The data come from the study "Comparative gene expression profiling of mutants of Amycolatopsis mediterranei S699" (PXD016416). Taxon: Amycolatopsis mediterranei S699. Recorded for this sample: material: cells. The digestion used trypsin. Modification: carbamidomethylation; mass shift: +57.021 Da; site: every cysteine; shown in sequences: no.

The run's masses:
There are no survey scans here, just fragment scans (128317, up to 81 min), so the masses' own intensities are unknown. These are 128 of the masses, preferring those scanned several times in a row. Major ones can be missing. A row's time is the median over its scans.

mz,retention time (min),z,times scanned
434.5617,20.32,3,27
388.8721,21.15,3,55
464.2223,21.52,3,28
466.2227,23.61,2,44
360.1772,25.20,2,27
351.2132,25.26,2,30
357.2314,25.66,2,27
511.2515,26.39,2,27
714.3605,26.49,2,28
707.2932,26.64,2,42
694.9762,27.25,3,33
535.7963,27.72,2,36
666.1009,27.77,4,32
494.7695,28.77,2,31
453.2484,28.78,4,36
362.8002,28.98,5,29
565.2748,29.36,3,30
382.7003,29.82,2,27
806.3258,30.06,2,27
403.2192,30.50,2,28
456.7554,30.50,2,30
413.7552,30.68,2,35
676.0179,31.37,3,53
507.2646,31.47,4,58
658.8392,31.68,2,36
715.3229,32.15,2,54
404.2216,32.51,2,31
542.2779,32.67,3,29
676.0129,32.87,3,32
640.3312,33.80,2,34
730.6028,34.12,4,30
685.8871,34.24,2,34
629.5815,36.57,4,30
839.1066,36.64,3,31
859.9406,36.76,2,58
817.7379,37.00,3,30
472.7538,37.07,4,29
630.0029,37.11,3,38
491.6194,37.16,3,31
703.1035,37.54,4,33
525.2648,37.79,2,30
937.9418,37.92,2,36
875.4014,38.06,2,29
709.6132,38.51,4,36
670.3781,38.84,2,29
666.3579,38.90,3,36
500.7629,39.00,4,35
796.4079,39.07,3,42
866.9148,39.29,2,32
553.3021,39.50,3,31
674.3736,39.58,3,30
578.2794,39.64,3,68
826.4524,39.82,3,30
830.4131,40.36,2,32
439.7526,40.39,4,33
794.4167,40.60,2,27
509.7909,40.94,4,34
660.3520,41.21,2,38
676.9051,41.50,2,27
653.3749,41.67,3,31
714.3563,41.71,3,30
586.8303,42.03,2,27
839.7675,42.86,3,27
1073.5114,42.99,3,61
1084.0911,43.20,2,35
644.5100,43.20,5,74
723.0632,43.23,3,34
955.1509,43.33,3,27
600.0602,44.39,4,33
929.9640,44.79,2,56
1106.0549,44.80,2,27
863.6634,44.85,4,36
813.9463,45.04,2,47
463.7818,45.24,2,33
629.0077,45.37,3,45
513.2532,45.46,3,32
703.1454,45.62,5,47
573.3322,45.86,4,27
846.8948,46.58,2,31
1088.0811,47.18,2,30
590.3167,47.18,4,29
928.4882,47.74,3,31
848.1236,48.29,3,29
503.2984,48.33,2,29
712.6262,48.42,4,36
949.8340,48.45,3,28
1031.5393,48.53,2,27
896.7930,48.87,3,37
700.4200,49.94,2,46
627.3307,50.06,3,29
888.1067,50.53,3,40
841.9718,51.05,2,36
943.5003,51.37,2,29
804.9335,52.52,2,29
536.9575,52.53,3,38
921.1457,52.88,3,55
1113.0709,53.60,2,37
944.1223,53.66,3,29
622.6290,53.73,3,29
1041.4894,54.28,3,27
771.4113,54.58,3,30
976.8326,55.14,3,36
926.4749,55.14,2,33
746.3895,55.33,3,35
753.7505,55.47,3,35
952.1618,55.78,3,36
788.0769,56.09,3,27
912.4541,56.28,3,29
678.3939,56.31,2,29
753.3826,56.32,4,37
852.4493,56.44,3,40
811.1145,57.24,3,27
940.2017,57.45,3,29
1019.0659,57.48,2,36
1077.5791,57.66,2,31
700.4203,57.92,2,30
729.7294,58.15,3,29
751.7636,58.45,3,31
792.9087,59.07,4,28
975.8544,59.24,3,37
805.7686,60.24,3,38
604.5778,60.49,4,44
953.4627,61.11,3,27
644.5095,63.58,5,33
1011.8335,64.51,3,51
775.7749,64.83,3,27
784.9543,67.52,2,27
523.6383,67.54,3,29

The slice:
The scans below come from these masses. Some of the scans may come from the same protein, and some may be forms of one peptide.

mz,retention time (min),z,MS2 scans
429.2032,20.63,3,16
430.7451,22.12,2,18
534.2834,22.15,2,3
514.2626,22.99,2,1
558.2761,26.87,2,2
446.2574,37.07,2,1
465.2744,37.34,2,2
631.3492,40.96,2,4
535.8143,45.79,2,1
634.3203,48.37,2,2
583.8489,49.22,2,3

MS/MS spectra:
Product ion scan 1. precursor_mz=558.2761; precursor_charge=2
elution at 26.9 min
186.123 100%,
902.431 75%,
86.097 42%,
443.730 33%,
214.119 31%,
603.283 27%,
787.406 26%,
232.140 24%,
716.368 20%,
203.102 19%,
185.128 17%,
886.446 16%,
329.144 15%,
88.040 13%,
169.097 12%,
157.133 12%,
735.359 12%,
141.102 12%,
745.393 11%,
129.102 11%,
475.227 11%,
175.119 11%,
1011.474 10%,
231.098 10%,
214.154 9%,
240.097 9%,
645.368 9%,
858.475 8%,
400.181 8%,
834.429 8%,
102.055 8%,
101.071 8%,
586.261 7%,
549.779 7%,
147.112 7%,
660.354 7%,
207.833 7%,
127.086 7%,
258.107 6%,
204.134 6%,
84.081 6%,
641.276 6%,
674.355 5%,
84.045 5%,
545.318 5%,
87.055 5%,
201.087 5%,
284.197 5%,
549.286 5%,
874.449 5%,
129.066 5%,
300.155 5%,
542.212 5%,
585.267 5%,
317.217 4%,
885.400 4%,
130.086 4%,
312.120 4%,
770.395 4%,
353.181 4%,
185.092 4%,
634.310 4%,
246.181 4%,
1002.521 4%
Putative peptide: NVDALQQDGR
How sure: 0.99
Also possible: none close
Protein: NADPH:quinone reductase and related Zn-dependent oxidoreductase (RAM_01230, A0A9R0U5P6)
Ions assigned:
186.123 100% a2,
902.431 75% y8,
86.097 42% Imm-L/I,
443.730 33% unknown,
214.119 31% b2,
603.283 27% y5,
787.406 26% y7,
232.140 24% y2,
716.368 20% y6,
203.102 19% unknown,
185.128 17% internal-AL,
886.446 16% unknown,
329.144 15% b3,
88.040 13% Imm-D,
169.097 12% unknown,
157.133 12% internal-AL-CO,
735.359 12% unknown,
141.102 12% unknown,
745.393 11% unknown,
129.102 11% unknown,
475.227 11% y4,
175.119 11% y1,
1011.474 10% unknown,
231.098 10% unknown,
214.154 9% unknown,
240.097 9% unknown,
645.368 9% unknown,
858.475 8% unknown,
400.181 8% b4,
834.429 8% unknown,
102.055 8% unknown,
101.071 8% Imm-Q,
586.261 7% y5-NH3,
549.779 7% unknown,
147.112 7% unknown,
660.354 7% unknown,
207.833 7% unknown,
127.086 7% unknown,
258.107 6% unknown,
204.134 6% unknown,
84.081 6% unknown,
641.276 6% unknown,
674.355 5% unknown,
84.045 5% Imm-Q-NH3,
545.318 5% unknown,
87.055 5% a1,
201.087 5% unknown,
284.197 5% unknown,
549.286 5% unknown,
874.449 5% unknown,
129.066 5% unknown,
300.155 5% internal-DAL,
542.212 5% unknown,
585.267 5% unknown,
317.217 4% unknown,
885.400 4% y8-NH3,
130.086 4% unknown,
312.120 4% b3-NH3,
770.395 4% unknown,
353.181 4% unknown,
185.092 4% unknown,
634.310 4% unknown,
246.181 4% unknown,
1002.521 4% unknown

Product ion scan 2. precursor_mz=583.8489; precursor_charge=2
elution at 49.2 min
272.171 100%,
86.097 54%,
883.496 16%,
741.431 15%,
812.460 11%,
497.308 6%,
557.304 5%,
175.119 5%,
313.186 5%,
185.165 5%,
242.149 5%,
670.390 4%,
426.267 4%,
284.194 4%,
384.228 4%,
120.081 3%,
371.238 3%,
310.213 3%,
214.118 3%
Putative peptide: LGIAAALLGDPR
How sure: 0.50
Also possible: LGLAAALLGDPR [0.50]
These differ only by I and L, which have the same mass.
Protein: Multidrug ABC transporter ATPase (RAM_47515, A0A9R0UHN3)
Ions assigned (first sequence):
272.171 100% y2,
86.097 54% Imm-L/I,
883.496 16% y9,
741.431 15% y7,
812.460 11% y8,
497.308 6% b6,
557.304 5% y5,
175.119 5% y1,
313.186 5% internal-GIAA,
185.165 5% unknown,
242.149 5% internal-GIA,
670.390 4% y6,
426.267 4% b5,
284.194 4% b3,
384.228 4% unknown,
120.081 3% unknown,
371.238 3% unknown,
310.213 3% unknown,
214.118 3% internal-AAA

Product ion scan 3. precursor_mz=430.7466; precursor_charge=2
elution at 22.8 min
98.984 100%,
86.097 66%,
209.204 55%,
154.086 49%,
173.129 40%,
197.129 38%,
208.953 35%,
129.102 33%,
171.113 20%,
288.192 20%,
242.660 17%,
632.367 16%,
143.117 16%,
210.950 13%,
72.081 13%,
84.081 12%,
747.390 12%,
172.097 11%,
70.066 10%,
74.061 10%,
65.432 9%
Putative peptide: none found

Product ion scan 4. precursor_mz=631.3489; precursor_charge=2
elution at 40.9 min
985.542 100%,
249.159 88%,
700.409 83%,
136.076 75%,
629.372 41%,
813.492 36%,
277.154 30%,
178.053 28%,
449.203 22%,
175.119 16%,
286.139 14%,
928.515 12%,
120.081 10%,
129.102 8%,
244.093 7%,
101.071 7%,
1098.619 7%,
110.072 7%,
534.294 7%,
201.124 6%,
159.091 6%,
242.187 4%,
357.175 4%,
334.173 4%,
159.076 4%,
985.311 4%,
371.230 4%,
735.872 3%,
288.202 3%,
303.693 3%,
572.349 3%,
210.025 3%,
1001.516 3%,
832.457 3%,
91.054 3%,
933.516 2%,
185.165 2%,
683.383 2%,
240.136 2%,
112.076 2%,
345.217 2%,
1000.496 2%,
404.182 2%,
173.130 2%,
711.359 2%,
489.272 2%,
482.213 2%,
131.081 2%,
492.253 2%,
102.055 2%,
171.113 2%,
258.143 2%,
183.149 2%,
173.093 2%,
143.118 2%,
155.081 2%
Putative peptide: YLGDIAGGQVIR
How sure: 0.99
Also possible: none close
Protein: Heme oxygenase (RAM_43510, A0A9R0UDJ7)
Ions assigned:
985.542 100% y10,
249.159 88% a2,
700.409 83% y7,
136.076 75% Imm-Y,
629.372 41% y6,
813.492 36% y8,
277.154 30% b2,
178.053 28% unknown,
449.203 22% b4,
175.119 16% y1,
286.139 14% internal-LGD,
928.515 12% y9,
120.081 10% unknown,
129.102 8% unknown,
244.093 7% unknown,
101.071 7% Imm-Q,
1098.619 7% y11,
110.072 7% unknown,
534.294 7% unknown,
201.124 6% unknown,
159.091 6% unknown,
242.187 4% unknown,
357.175 4% internal-GDIA,
334.173 4% b3,
159.076 4% unknown,
985.311 4% unknown,
371.230 4% unknown,
735.872 3% unknown,
288.202 3% y2,
303.693 3% unknown,
572.349 3% y5,
210.025 3% unknown,
1001.516 3% unknown,
832.457 3% unknown,
91.054 3% unknown,
933.516 2% unknown,
185.165 2% unknown,
683.383 2% y7-NH3,
240.136 2% unknown,
112.076 2% unknown,
345.217 2% unknown,
1000.496 2% unknown,
404.182 2% unknown,
173.130 2% unknown,
711.359 2% unknown,
489.272 2% unknown,
482.213 2% unknown,
131.081 2% unknown,
492.253 2% unknown,
102.055 2% unknown,
171.113 2% internal-LG,
258.143 2% unknown,
183.149 2% unknown,
173.093 2% unknown,
143.118 2% internal-LG-CO,
155.081 2% unknown

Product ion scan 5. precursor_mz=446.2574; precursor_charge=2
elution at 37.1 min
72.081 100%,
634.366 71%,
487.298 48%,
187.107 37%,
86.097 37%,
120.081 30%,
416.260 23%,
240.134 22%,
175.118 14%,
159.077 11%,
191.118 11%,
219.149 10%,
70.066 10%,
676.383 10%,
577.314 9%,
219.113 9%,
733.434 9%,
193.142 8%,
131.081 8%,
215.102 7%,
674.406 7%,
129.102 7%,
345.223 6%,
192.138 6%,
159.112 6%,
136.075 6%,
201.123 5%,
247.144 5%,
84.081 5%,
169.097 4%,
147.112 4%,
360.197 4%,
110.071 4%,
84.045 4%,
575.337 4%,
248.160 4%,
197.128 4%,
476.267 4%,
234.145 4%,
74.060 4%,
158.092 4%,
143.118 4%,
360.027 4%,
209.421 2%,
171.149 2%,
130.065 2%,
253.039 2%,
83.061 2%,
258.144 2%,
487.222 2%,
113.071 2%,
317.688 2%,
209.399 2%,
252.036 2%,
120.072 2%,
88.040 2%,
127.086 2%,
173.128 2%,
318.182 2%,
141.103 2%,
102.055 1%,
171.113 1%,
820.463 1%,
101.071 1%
Putative peptide: ASVFAAGLR
How sure: 0.99
Also possible: none close
Protein: NADPH:quinone reductase and related Zn-dependent oxidoreductase (RAM_01230, A0A9R0U5P6)
Ions assigned:
72.081 100% Imm-V,
634.366 71% y6,
487.298 48% y5,
187.107 37% internal-SV,
86.097 37% Imm-L/I,
120.081 30% Imm-F,
416.260 23% y4,
240.134 22% b3-H2O,
175.118 14% y1,
159.077 11% b2,
191.118 11% unknown,
219.149 10% internal-VF-CO,
70.066 10% unknown,
676.383 10% unknown,
577.314 9% unknown,
219.113 9% unknown,
733.434 9% y7,
193.142 8% unknown,
131.081 8% a2,
215.102 7% unknown,
674.406 7% unknown,
129.102 7% unknown,
345.223 6% y3,
192.138 6% unknown,
159.112 6% internal-SV-CO,
136.075 6% unknown,
201.123 5% unknown,
247.144 5% internal-VF,
84.081 5% unknown,
169.097 4% internal-SV-H2O,
147.112 4% unknown,
360.197 4% unknown,
110.071 4% unknown,
84.045 4% unknown,
575.337 4% unknown,
248.160 4% unknown,
197.128 4% unknown,
476.267 4% unknown,
234.145 4% unknown,
74.060 4% unknown,
158.092 4% y1-NH3,
143.118 4% internal-GL-CO,
360.027 4% unknown,
209.421 2% unknown,
171.149 2% unknown,
130.065 2% unknown,
253.039 2% unknown,
83.061 2% unknown,
258.144 2% b3,
487.222 2% unknown,
113.071 2% unknown,
317.688 2% y6++,
209.399 2% unknown,
252.036 2% unknown,
120.072 2% unknown,
88.040 2% unknown,
127.086 2% unknown,
173.128 2% unknown,
318.182 2% unknown,
141.103 2% unknown,
102.055 1% unknown,
171.113 1% internal-GL,
820.463 1% y8,
101.071 1% unknown
Further peaks fit a co-eluting peptide: FAVVLESK, charge 2, m/z 446.76; its peaks: y1 147.112, b2 219.113, y2 234.145, b3 318.182, y4 476.267, y5 575.337, y6 674.406

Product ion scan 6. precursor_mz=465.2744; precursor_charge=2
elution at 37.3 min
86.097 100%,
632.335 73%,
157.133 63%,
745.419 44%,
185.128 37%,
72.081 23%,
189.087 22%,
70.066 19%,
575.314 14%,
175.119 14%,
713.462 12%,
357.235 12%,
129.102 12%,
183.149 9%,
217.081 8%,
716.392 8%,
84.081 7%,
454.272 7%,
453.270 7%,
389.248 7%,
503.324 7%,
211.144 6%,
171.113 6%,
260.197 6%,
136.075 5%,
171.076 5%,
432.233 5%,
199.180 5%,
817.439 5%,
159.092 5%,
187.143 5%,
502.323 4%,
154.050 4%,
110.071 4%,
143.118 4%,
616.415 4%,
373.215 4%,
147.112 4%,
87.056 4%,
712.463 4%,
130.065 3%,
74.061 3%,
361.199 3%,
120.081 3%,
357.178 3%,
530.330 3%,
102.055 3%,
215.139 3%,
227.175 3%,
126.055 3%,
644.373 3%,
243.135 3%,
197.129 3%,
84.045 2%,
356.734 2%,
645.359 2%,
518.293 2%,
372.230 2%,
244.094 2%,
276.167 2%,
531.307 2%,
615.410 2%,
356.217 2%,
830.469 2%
Putative peptide: ALLGGELTR
How sure: 0.99
Also possible: none close
Protein: Heme oxygenase (RAM_43510, A0A9R0UDJ7)
Ions assigned:
86.097 100% Imm-L/I,
632.335 73% y6,
157.133 63% a2,
745.419 44% y7,
185.128 37% b2,
72.081 23% unknown,
189.087 22% unknown,
70.066 19% unknown,
575.314 14% y5,
175.119 14% y1,
713.462 12% unknown,
357.235 12% unknown,
129.102 12% unknown,
183.149 9% unknown,
217.081 8% unknown,
716.392 8% unknown,
84.081 7% unknown,
454.272 7% unknown,
453.270 7% unknown,
389.248 7% y3,
503.324 7% unknown,
211.144 6% unknown,
171.113 6% internal-LG,
260.197 6% unknown,
136.075 5% unknown,
171.076 5% unknown,
432.233 5% unknown,
199.180 5% internal-LL-CO,
817.439 5% unknown,
159.092 5% unknown,
187.143 5% unknown,
502.323 4% unknown,
154.050 4% unknown,
110.071 4% unknown,
143.118 4% internal-LG-CO,
616.415 4% unknown,
373.215 4% y7++,
147.112 4% unknown,
87.056 4% unknown,
712.463 4% unknown,
130.065 3% unknown,
74.061 3% Imm-T,
361.199 3% unknown,
120.081 3% unknown,
357.178 3% internal-LGGE,
530.330 3% unknown,
102.055 3% Imm-E,
215.139 3% unknown,
227.175 3% internal-LL,
126.055 3% unknown,
644.373 3% unknown,
243.135 3% internal-EL,
197.129 3% unknown,
84.045 2% Imm-E-H2O,
356.734 2% unknown,
645.359 2% unknown,
518.293 2% y4,
372.230 2% unknown,
244.094 2% internal-GGE,
276.167 2% y2,
531.307 2% unknown,
615.410 2% unknown,
356.217 2% unknown,
830.469 2% unknown
Further peaks fit a co-eluting peptide: ITADLLER, charge 2, m/z 465.77; its peaks: b2 215.139, y4 530.330, y5 645.359, y6 716.392, y7 817.439

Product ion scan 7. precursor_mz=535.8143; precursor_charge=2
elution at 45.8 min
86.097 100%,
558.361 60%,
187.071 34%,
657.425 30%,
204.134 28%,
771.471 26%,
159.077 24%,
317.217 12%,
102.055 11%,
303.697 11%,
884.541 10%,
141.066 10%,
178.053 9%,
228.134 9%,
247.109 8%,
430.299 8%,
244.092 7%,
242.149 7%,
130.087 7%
Putative peptide: GELNVGALLGK
How sure: 0.99
Also possible: none close
Protein: NADPH:quinone reductase and related Zn-dependent oxidoreductase (RAM_01230, A0A9R0U5P6)
Ions assigned:
86.097 100% Imm-L/I,
558.361 60% y6,
187.071 34% b2,
657.425 30% y7,
204.134 28% y2,
771.471 26% y8,
159.077 24% a2,
317.217 12% y3,
102.055 11% Imm-E,
303.697 11% unknown,
884.541 10% y9,
141.066 10% unknown,
178.053 9% unknown,
228.134 9% internal-LN,
247.109 8% unknown,
430.299 8% y4,
244.092 7% unknown,
242.149 7% internal-GAL,
130.087 7% y1-NH3

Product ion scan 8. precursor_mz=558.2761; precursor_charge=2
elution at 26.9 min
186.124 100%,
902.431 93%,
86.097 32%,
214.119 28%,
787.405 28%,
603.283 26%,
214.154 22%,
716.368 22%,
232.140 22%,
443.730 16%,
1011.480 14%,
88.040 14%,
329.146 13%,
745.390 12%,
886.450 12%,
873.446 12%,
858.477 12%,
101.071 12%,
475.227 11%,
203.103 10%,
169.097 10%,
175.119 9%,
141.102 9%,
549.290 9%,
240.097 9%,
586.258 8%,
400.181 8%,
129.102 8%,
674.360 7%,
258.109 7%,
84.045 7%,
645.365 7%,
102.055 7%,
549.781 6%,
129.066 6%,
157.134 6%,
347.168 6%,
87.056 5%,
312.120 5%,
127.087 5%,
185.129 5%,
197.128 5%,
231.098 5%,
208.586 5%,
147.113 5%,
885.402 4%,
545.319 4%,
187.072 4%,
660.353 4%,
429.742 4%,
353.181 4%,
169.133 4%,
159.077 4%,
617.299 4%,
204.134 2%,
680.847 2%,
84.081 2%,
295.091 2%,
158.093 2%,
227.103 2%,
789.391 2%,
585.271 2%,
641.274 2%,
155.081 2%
The same precursor as scan 1 and at about the same time. Shared peaks include that scan's b4, y1, y2, y4, y5, y6, y7 and y8.
Putative peptide: NVDALQQDGR
How sure: 0.99
Also possible: none close
Protein: NADPH:quinone reductase and related Zn-dependent oxidoreductase (RAM_01230, A0A9R0U5P6)
Ions assigned:
186.124 100% a2,
902.431 93% y8,
86.097 32% Imm-L/I,
214.119 28% b2,
787.405 28% y7,
603.283 26% y5,
214.154 22% unknown,
716.368 22% y6,
232.140 22% y2,
443.730 16% unknown,
1011.480 14% unknown,
88.040 14% Imm-D,
329.146 13% b3,
745.390 12% unknown,
886.450 12% unknown,
873.446 12% unknown,
858.477 12% unknown,
101.071 12% Imm-Q,
475.227 11% y4,
203.103 10% unknown,
169.097 10% unknown,
175.119 9% y1,
141.102 9% unknown,
549.290 9% unknown,
240.097 9% unknown,
586.258 8% y5-NH3,
400.181 8% b4,
129.102 8% unknown,
674.360 7% unknown,
258.109 7% unknown,
84.045 7% Imm-Q-NH3,
645.365 7% unknown,
102.055 7% unknown,
549.781 6% unknown,
129.066 6% unknown,
157.134 6% internal-AL-CO,
347.168 6% y3,
87.056 5% a1,
312.120 5% b3-NH3,
127.087 5% unknown,
185.129 5% internal-AL,
197.128 5% unknown,
231.098 5% unknown,
208.586 5% unknown,
147.113 5% unknown,
885.402 4% y8-NH3,
545.319 4% unknown,
187.072 4% internal-DA,
660.353 4% unknown,
429.742 4% unknown,
353.181 4% unknown,
169.133 4% unknown,
159.077 4% internal-DA-CO,
617.299 4% unknown,
204.134 2% unknown,
680.847 2% unknown,
84.081 2% unknown,
295.091 2% unknown,
158.093 2% y1-NH3,
227.103 2% unknown,
789.391 2% unknown,
585.271 2% y5-H2O,
641.274 2% unknown,
155.081 2% unknown

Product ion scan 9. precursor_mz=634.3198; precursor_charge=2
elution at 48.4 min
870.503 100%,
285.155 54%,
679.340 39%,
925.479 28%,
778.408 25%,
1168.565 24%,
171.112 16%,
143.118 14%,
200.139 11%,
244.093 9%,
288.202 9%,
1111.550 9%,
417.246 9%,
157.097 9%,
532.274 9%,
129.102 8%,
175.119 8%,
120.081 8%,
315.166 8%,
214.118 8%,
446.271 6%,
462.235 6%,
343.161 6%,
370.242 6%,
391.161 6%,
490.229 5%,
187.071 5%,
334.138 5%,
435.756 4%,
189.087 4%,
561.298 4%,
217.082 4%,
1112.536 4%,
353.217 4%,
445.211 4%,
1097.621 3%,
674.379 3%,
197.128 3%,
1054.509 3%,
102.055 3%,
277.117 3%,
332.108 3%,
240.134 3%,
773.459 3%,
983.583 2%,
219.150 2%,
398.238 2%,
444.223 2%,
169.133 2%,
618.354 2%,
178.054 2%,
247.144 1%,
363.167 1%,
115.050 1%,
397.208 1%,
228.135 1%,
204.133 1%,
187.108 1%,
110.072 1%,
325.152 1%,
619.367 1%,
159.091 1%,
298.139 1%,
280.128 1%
Putative peptide: VGGEFVFDELR
How sure: 0.99
Also possible: none close
Protein: Heme oxygenase (RAM_43510, A0A9R0UDJ7)
Ions assigned:
870.503 100% unknown,
285.155 54% unknown,
679.340 39% y5,
925.479 28% y7,
778.408 25% y6,
1168.565 24% y10,
171.112 16% unknown,
143.118 14% unknown,
200.139 11% unknown,
244.093 9% internal-GGE,
288.202 9% y2,
1111.550 9% y9,
417.246 9% y3,
157.097 9% b2,
532.274 9% y4,
129.102 8% a2,
175.119 8% y1,
120.081 8% Imm-F,
315.166 8% a4,
214.118 8% b3,
446.271 6% unknown,
462.235 6% a5,
343.161 6% b4,
370.242 6% unknown,
391.161 6% internal-GGEF,
490.229 5% b5,
187.071 5% unknown,
334.138 5% internal-GEF,
435.756 4% unknown,
189.087 4% unknown,
561.298 4% unknown,
217.082 4% unknown,
1112.536 4% unknown,
353.217 4% unknown,
445.211 4% unknown,
1097.621 3% unknown,
674.379 3% unknown,
197.128 3% unknown,
1054.509 3% y8,
102.055 3% Imm-E,
277.117 3% unknown,
332.108 3% unknown,
240.134 3% unknown,
773.459 3% unknown,
983.583 2% unknown,
219.150 2% unknown,
398.238 2% unknown,
444.223 2% unknown,
169.133 2% unknown,
618.354 2% unknown,
178.054 2% unknown,
247.144 1% unknown,
363.167 1% unknown,
115.050 1% unknown,
397.208 1% unknown,
228.135 1% unknown,
204.133 1% unknown,
187.108 1% unknown,
110.072 1% unknown,
325.152 1% b4-H2O,
619.367 1% unknown,
159.091 1% unknown,
298.139 1% unknown,
280.128 1% unknown
Further peaks fit a co-eluting peptide: GINIPVIDVATR, charge 2, m/z 634.37; its peaks: b2 171.112, b3 285.155, b4 398.238, y4 446.271, y5 561.298, y6 674.379, y8 870.503, y9 983.583

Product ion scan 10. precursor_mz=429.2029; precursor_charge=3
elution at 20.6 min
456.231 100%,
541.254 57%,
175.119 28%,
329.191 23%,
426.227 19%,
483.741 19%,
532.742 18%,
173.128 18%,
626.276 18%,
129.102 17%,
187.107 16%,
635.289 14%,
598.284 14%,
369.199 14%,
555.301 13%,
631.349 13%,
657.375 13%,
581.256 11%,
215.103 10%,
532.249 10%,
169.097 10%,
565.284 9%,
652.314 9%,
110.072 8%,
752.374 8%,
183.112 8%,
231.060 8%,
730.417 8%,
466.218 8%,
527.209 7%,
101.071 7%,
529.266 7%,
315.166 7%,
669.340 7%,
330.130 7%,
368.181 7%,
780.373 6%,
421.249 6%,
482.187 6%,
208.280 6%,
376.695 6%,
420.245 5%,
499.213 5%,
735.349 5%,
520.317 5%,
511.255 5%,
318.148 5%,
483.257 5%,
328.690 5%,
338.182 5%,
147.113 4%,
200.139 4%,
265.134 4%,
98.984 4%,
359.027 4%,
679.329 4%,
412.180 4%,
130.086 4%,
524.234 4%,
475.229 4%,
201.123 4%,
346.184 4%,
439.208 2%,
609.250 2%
Putative peptide: no confident match

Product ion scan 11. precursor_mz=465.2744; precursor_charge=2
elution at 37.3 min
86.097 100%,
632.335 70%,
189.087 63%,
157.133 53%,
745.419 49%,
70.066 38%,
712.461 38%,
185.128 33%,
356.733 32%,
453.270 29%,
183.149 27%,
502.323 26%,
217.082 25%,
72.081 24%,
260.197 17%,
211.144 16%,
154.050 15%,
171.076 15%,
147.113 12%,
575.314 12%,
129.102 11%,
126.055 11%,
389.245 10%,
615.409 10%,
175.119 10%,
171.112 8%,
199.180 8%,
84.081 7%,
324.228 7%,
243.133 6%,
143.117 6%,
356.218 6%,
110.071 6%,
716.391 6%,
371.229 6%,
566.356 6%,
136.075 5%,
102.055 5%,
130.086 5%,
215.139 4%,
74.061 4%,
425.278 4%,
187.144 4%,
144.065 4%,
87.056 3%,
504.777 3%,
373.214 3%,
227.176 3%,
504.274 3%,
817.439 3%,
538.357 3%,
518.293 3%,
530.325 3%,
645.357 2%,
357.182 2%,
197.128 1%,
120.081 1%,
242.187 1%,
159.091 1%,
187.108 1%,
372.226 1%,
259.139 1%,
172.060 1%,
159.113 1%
The same precursor as scan 6 and at about the same time. Shared peaks include scan 6's b2, y1, y4, y5, y6, y7 and y7++.
Putative peptide: ALLGGELTR
How sure: 0.98
Also possible: none close
Protein: Heme oxygenase (RAM_43510, A0A9R0UDJ7)
Ions assigned:
86.097 100% Imm-L/I,
632.335 70% y6,
189.087 63% unknown,
157.133 53% a2,
745.419 49% y7,
70.066 38% unknown,
712.461 38% unknown,
185.128 33% b2,
356.733 32% unknown,
453.270 29% unknown,
183.149 27% unknown,
502.323 26% unknown,
217.082 25% unknown,
72.081 24% unknown,
260.197 17% unknown,
211.144 16% unknown,
154.050 15% unknown,
171.076 15% unknown,
147.113 12% unknown,
575.314 12% y5,
129.102 11% unknown,
126.055 11% unknown,
389.245 10% unknown,
615.409 10% unknown,
175.119 10% y1,
171.112 8% unknown,
199.180 8% unknown,
84.081 7% unknown,
324.228 7% unknown,
243.133 6% unknown,
143.117 6% unknown,
356.218 6% unknown,
110.071 6% unknown,
716.391 6% unknown,
371.229 6% unknown,
566.356 6% unknown,
136.075 5% unknown,
102.055 5% Imm-E,
130.086 5% unknown,
215.139 4% unknown,
74.061 4% Imm-T,
425.278 4% unknown,
187.144 4% unknown,
144.065 4% unknown,
87.056 3% unknown,
504.777 3% unknown,
373.214 3% y7++,
227.176 3% unknown,
504.274 3% unknown,
817.439 3% unknown,
538.357 3% unknown,
518.293 3% y4,
530.325 3% unknown,
645.357 2% unknown,
357.182 2% unknown,
197.128 1% unknown,
120.081 1% unknown,
242.187 1% unknown,
159.091 1% unknown,
187.108 1% unknown,
372.226 1% y3-NH3,
259.139 1% y2-NH3,
172.060 1% unknown,
159.113 1% unknown
Further peaks fit a co-eluting peptide: ITADLLER, charge 2, m/z 465.77; its peaks: b2 215.139, y4 530.325, y5 645.357, y6 716.391, y7 817.439

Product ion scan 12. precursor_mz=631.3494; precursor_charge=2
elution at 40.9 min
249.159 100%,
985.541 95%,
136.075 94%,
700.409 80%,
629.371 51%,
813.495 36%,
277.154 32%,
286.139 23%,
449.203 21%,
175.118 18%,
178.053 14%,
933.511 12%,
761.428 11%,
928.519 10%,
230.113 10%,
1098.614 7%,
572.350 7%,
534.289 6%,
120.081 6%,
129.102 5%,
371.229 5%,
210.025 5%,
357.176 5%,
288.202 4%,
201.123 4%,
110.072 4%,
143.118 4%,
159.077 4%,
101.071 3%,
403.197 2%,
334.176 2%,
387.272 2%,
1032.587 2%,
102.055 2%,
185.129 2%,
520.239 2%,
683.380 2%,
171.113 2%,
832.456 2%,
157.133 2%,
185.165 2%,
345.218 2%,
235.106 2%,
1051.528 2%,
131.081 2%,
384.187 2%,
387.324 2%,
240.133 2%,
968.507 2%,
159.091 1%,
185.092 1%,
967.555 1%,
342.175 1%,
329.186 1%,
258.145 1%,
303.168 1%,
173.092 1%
Same precursor as scan 4 and at about the same time. The peaks in common include that scan's y2, y5, y6, y7, y8, y9, y10 and y11.
Putative peptide: YLGDIAGGQVIR
How sure: 0.99
Also possible: none close
Protein: Heme oxygenase (RAM_43510, A0A9R0UDJ7)
Ions assigned:
249.159 100% a2,
985.541 95% y10,
136.075 94% Imm-Y,
700.409 80% y7,
629.371 51% y6,
813.495 36% y8,
277.154 32% b2,
286.139 23% internal-LGD,
449.203 21% b4,
175.118 18% y1,
178.053 14% unknown,
933.511 12% unknown,
761.428 11% unknown,
928.519 10% y9,
230.113 10% unknown,
1098.614 7% y11,
572.350 7% y5,
534.289 6% unknown,
120.081 6% unknown,
129.102 5% unknown,
371.229 5% unknown,
210.025 5% unknown,
357.176 5% internal-GDIA,
288.202 4% y2,
201.123 4% unknown,
110.072 4% unknown,
143.118 4% internal-LG-CO,
159.077 4% unknown,
101.071 3% Imm-Q,
403.197 2% unknown,
334.176 2% b3,
387.272 2% y3,
1032.587 2% unknown,
102.055 2% unknown,
185.129 2% internal-IA,
520.239 2% unknown,
683.380 2% y7-NH3,
171.113 2% internal-LG,
832.456 2% unknown,
157.133 2% internal-IA-CO,
185.165 2% unknown,
345.218 2% unknown,
235.106 2% unknown,
1051.528 2% unknown,
131.081 2% unknown,
384.187 2% unknown,
387.324 2% unknown,
240.133 2% unknown,
968.507 2% y10-NH3,
159.091 1% unknown,
185.092 1% unknown,
967.555 1% unknown,
342.175 1% internal-GGQV,
329.186 1% unknown,
258.145 1% unknown,
303.168 1% unknown,
173.092 1% unknown
Further peaks fit a co-eluting peptide: SAAVTAPTLAFGR, charge 2, m/z 631.35; its peaks: b2 159.077, b3 230.113, y7 761.428, y9 933.511, y10 1032.587

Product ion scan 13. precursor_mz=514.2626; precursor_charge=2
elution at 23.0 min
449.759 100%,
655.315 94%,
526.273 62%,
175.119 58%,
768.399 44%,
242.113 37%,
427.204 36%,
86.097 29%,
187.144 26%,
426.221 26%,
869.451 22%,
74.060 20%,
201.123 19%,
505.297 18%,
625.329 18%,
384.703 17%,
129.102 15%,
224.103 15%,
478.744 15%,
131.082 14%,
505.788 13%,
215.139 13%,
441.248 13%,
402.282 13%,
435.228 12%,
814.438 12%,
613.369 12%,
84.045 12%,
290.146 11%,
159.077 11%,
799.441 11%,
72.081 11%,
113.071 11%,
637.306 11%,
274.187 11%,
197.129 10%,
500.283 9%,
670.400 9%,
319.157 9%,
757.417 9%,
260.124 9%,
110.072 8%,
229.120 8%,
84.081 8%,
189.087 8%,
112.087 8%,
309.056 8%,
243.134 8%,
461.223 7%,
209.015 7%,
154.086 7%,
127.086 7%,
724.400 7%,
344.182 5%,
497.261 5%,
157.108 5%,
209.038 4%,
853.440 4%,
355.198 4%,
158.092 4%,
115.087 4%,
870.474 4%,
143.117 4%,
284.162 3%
Putative peptide: ASTLEVHDR
How sure: 0.99
Also possible: none close
Protein: Heme oxygenase (RAM_43510, A0A9R0UDJ7)
Ions assigned:
449.759 100% unknown,
655.315 94% y5,
526.273 62% y4,
175.119 58% y1,
768.399 44% y6,
242.113 37% b3-H2O,
427.204 36% y3,
86.097 29% Imm-L/I,
187.144 26% internal-TL-CO,
426.221 26% y7-H2O++,
869.451 22% y7,
74.060 20% Imm-T,
201.123 19% internal-EV-CO,
505.297 18% unknown,
625.329 18% unknown,
384.703 17% y6++,
129.102 15% unknown,
224.103 15% unknown,
478.744 15% y8++,
131.082 14% a2,
505.788 13% unknown,
215.139 13% internal-TL,
441.248 13% unknown,
402.282 13% unknown,
435.228 12% y7++,
814.438 12% unknown,
613.369 12% unknown,
84.045 12% Imm-E-H2O,
290.146 11% y2,
159.077 11% b2,
799.441 11% unknown,
72.081 11% Imm-V,
113.071 11% unknown,
637.306 11% y5-H2O,
274.187 11% unknown,
197.129 10% internal-TL-H2O,
500.283 9% unknown,
670.400 9% unknown,
319.157 9% y5-H2O++,
757.417 9% unknown,
260.124 9% b3,
110.072 8% Imm-H,
229.120 8% internal-EV,
84.081 8% unknown,
189.087 8% internal-ST,
112.087 8% Imm-R-NH3,
309.056 8% unknown,
243.134 8% internal-LE,
461.223 7% unknown,
209.015 7% unknown,
154.086 7% unknown,
127.086 7% unknown,
724.400 7% unknown,
344.182 5% internal-TLE,
497.261 5% unknown,
157.108 5% y1-H2O,
209.038 4% unknown,
853.440 4% unknown,
355.198 4% b4-H2O,
158.092 4% y1-NH3,
115.087 4% unknown,
870.474 4% unknown,
143.117 4% unknown,
284.162 3% unknown
Further peaks fit a co-eluting peptide: RLPEEVRK, charge 2, m/z 513.81; its peaks: y3 402.282, b5 625.329, b6 724.400, y6 757.417

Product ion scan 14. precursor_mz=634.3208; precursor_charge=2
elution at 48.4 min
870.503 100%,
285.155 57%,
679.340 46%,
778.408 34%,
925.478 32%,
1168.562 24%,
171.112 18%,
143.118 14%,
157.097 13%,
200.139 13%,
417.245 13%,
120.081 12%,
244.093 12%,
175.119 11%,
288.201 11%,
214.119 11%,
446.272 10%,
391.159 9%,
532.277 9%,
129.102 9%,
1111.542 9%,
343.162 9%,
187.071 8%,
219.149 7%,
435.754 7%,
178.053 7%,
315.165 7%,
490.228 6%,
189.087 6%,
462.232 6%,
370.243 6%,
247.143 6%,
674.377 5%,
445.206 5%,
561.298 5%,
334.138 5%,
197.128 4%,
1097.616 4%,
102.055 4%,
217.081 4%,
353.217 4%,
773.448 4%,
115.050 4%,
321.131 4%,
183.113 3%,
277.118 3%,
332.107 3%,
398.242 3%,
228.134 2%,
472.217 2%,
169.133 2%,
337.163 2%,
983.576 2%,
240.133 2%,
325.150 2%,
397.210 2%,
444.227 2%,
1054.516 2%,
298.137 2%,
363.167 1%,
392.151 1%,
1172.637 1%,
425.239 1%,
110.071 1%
The same precursor as scan 9 and at about the same time. Shared peaks include scan 9's y3, y4, y5, y6, y7, y8, y9 and y10.
Putative peptide: VGGEFVFDELR
How sure: 0.99
Also possible: none close
Protein: Heme oxygenase (RAM_43510, A0A9R0UDJ7)
Ions assigned:
870.503 100% unknown,
285.155 57% unknown,
679.340 46% y5,
778.408 34% y6,
925.478 32% y7,
1168.562 24% y10,
171.112 18% unknown,
143.118 14% unknown,
157.097 13% b2,
200.139 13% unknown,
417.245 13% y3,
120.081 12% Imm-F,
244.093 12% internal-GGE,
175.119 11% y1,
288.201 11% y2,
214.119 11% b3,
446.272 10% unknown,
391.159 9% internal-GGEF,
532.277 9% y4,
129.102 9% a2,
1111.542 9% y9,
343.162 9% b4,
187.071 8% internal-GE,
219.149 7% internal-FV-CO,
435.754 7% unknown,
178.053 7% unknown,
315.165 7% a4,
490.228 6% b5,
189.087 6% unknown,
462.232 6% a5,
370.243 6% unknown,
247.143 6% internal-FV,
674.377 5% unknown,
445.206 5% unknown,
561.298 5% unknown,
334.138 5% internal-GEF,
197.128 4% unknown,
1097.616 4% unknown,
102.055 4% Imm-E,
217.081 4% unknown,
353.217 4% unknown,
773.448 4% unknown,
115.050 4% internal-GG,
321.131 4% unknown,
183.113 3% unknown,
277.118 3% internal-EF,
332.107 3% unknown,
398.242 3% unknown,
228.134 2% unknown,
472.217 2% b5-H2O,
169.133 2% unknown,
337.163 2% unknown,
983.576 2% unknown,
240.133 2% unknown,
325.150 2% b4-H2O,
397.210 2% unknown,
444.227 2% unknown,
1054.516 2% y8,
298.137 2% unknown,
363.167 1% unknown,
392.151 1% unknown,
1172.637 1% unknown,
425.239 1% unknown,
110.071 1% unknown
Further peaks fit a co-eluting peptide: GINIPVIDVATR, charge 2, m/z 634.37; its peaks: b2 171.112, b3 285.155, b4 398.242, y4 446.272, y5 561.298, y6 674.377, y7 773.448, y8 870.503

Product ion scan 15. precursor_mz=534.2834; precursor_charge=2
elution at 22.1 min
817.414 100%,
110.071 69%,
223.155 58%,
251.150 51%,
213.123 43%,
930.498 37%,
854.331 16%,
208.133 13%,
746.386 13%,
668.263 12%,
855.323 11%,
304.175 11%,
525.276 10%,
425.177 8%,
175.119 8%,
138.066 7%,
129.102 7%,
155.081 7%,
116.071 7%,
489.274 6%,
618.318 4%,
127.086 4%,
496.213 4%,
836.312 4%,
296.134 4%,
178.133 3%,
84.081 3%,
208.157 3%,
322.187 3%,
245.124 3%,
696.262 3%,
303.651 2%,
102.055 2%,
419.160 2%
Putative peptide: HLAQEQVSR
How sure: 0.99
Also possible: none close
Protein: MerR family transcriptional regulator (RAM_04645, A0A9R0NRT9)
Ions assigned:
817.414 100% y7,
110.071 69% Imm-H,
223.155 58% a2,
251.150 51% b2,
213.123 43% unknown,
930.498 37% y8,
854.331 16% unknown,
208.133 13% unknown,
746.386 13% unknown,
668.263 12% unknown,
855.323 11% unknown,
304.175 11% b3-H2O,
525.276 10% precursor-H2O++,
425.177 8% unknown,
175.119 8% y1,
138.066 7% unknown,
129.102 7% unknown,
155.081 7% unknown,
116.071 7% unknown,
489.274 6% y4,
618.318 4% y5,
127.086 4% unknown,
496.213 4% unknown,
836.312 4% unknown,
296.134 4% unknown,
178.133 3% unknown,
84.081 3% unknown,
208.157 3% unknown,
322.187 3% b3,
245.124 3% y2-NH3,
696.262 3% unknown,
303.651 2% unknown,
102.055 2% Imm-E,
419.160 2% unknown
Further peaks fit a co-eluting peptide: SAHEAGDEGPP, charge 2, m/z 533.73; its peaks: y1 116.071, y2 213.123, b3 296.134, b4 425.177, b5 496.213, b7 668.263, b9 854.331

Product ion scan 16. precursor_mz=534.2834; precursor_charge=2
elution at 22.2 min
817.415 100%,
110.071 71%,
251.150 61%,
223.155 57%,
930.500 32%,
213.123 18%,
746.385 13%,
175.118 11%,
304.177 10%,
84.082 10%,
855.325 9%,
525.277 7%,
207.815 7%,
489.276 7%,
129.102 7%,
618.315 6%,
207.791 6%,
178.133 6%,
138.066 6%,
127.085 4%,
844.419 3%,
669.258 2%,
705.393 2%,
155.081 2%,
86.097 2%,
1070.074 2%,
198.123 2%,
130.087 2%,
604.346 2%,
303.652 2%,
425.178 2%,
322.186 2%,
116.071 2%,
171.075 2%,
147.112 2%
The same precursor as scan 15 and at about the same time. The peaks in common include that scan's b2, b3, y1, y4, y5, y7 and y8.
Putative peptide: HLAQEQVSR
How sure: 0.99
Also possible: none close
Protein: MerR family transcriptional regulator (RAM_04645, A0A9R0NRT9)
Ions assigned:
817.415 100% y7,
110.071 71% Imm-H,
251.150 61% b2,
223.155 57% a2,
930.500 32% y8,
213.123 18% unknown,
746.385 13% y6,
175.118 11% y1,
304.177 10% b3-H2O,
84.082 10% unknown,
855.325 9% unknown,
525.277 7% precursor-H2O++,
207.815 7% unknown,
489.276 7% y4,
129.102 7% unknown,
618.315 6% y5,
207.791 6% unknown,
178.133 6% unknown,
138.066 6% unknown,
127.085 4% unknown,
844.419 3% unknown,
669.258 2% unknown,
705.393 2% unknown,
155.081 2% unknown,
86.097 2% Imm-L/I,
1070.074 2% unknown,
198.123 2% unknown,
130.087 2% unknown,
604.346 2% unknown,
303.652 2% unknown,
425.178 2% unknown,
322.186 2% b3,
116.071 2% unknown,
171.075 2% unknown,
147.112 2% unknown

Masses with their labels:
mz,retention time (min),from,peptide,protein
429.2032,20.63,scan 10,unassigned,-
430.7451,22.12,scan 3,unassigned,-
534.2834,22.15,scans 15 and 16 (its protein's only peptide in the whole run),HLAQEQVSR,MerR family transcriptional regulator (A0A9R0NRT9) (rests on one peptide)
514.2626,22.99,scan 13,ASTLEVHDR,Heme oxygenase (A0A9R0UDJ7)
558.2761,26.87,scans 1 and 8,NVDALQQDGR,NADPH:quinone reductase and related Zn-dependent oxidoreductase (A0A9R0U5P6)
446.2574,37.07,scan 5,ASVFAAGLR,NADPH:quinone reductase and related Zn-dependent oxidoreductase (A0A9R0U5P6)
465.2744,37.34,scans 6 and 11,ALLGGELTR,Heme oxygenase (A0A9R0UDJ7)
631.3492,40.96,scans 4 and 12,YLGDIAGGQVIR,Heme oxygenase (A0A9R0UDJ7)
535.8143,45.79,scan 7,GELNVGALLGK,NADPH:quinone reductase and related Zn-dependent oxidoreductase (A0A9R0U5P6)
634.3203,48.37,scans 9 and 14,VGGEFVFDELR,Heme oxygenase (A0A9R0UDJ7)
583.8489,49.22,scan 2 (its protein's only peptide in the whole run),LGIAAALLGDPR (I or L uncertain),Multidrug ABC transporter ATPase (A0A9R0UHN3) (rests on one peptide)

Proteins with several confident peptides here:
- Scans 1, 5, 7 and 8: 3 peptides of NADPH:quinone reductase and related Zn-dependent oxidoreductase (RAM_01230, A0A9R0U5P6). These scans cover residues 222-231, 243-253 and 255-263 of its 325 residues.
- Scans 4, 6, 9, 11, 12, 13 and 14: 4 peptides of Heme oxygenase (RAM_43510, A0A9R0UDJ7). These scans cover residues 16-24, 33-41, 70-80 and 132-143 of its 219 residues.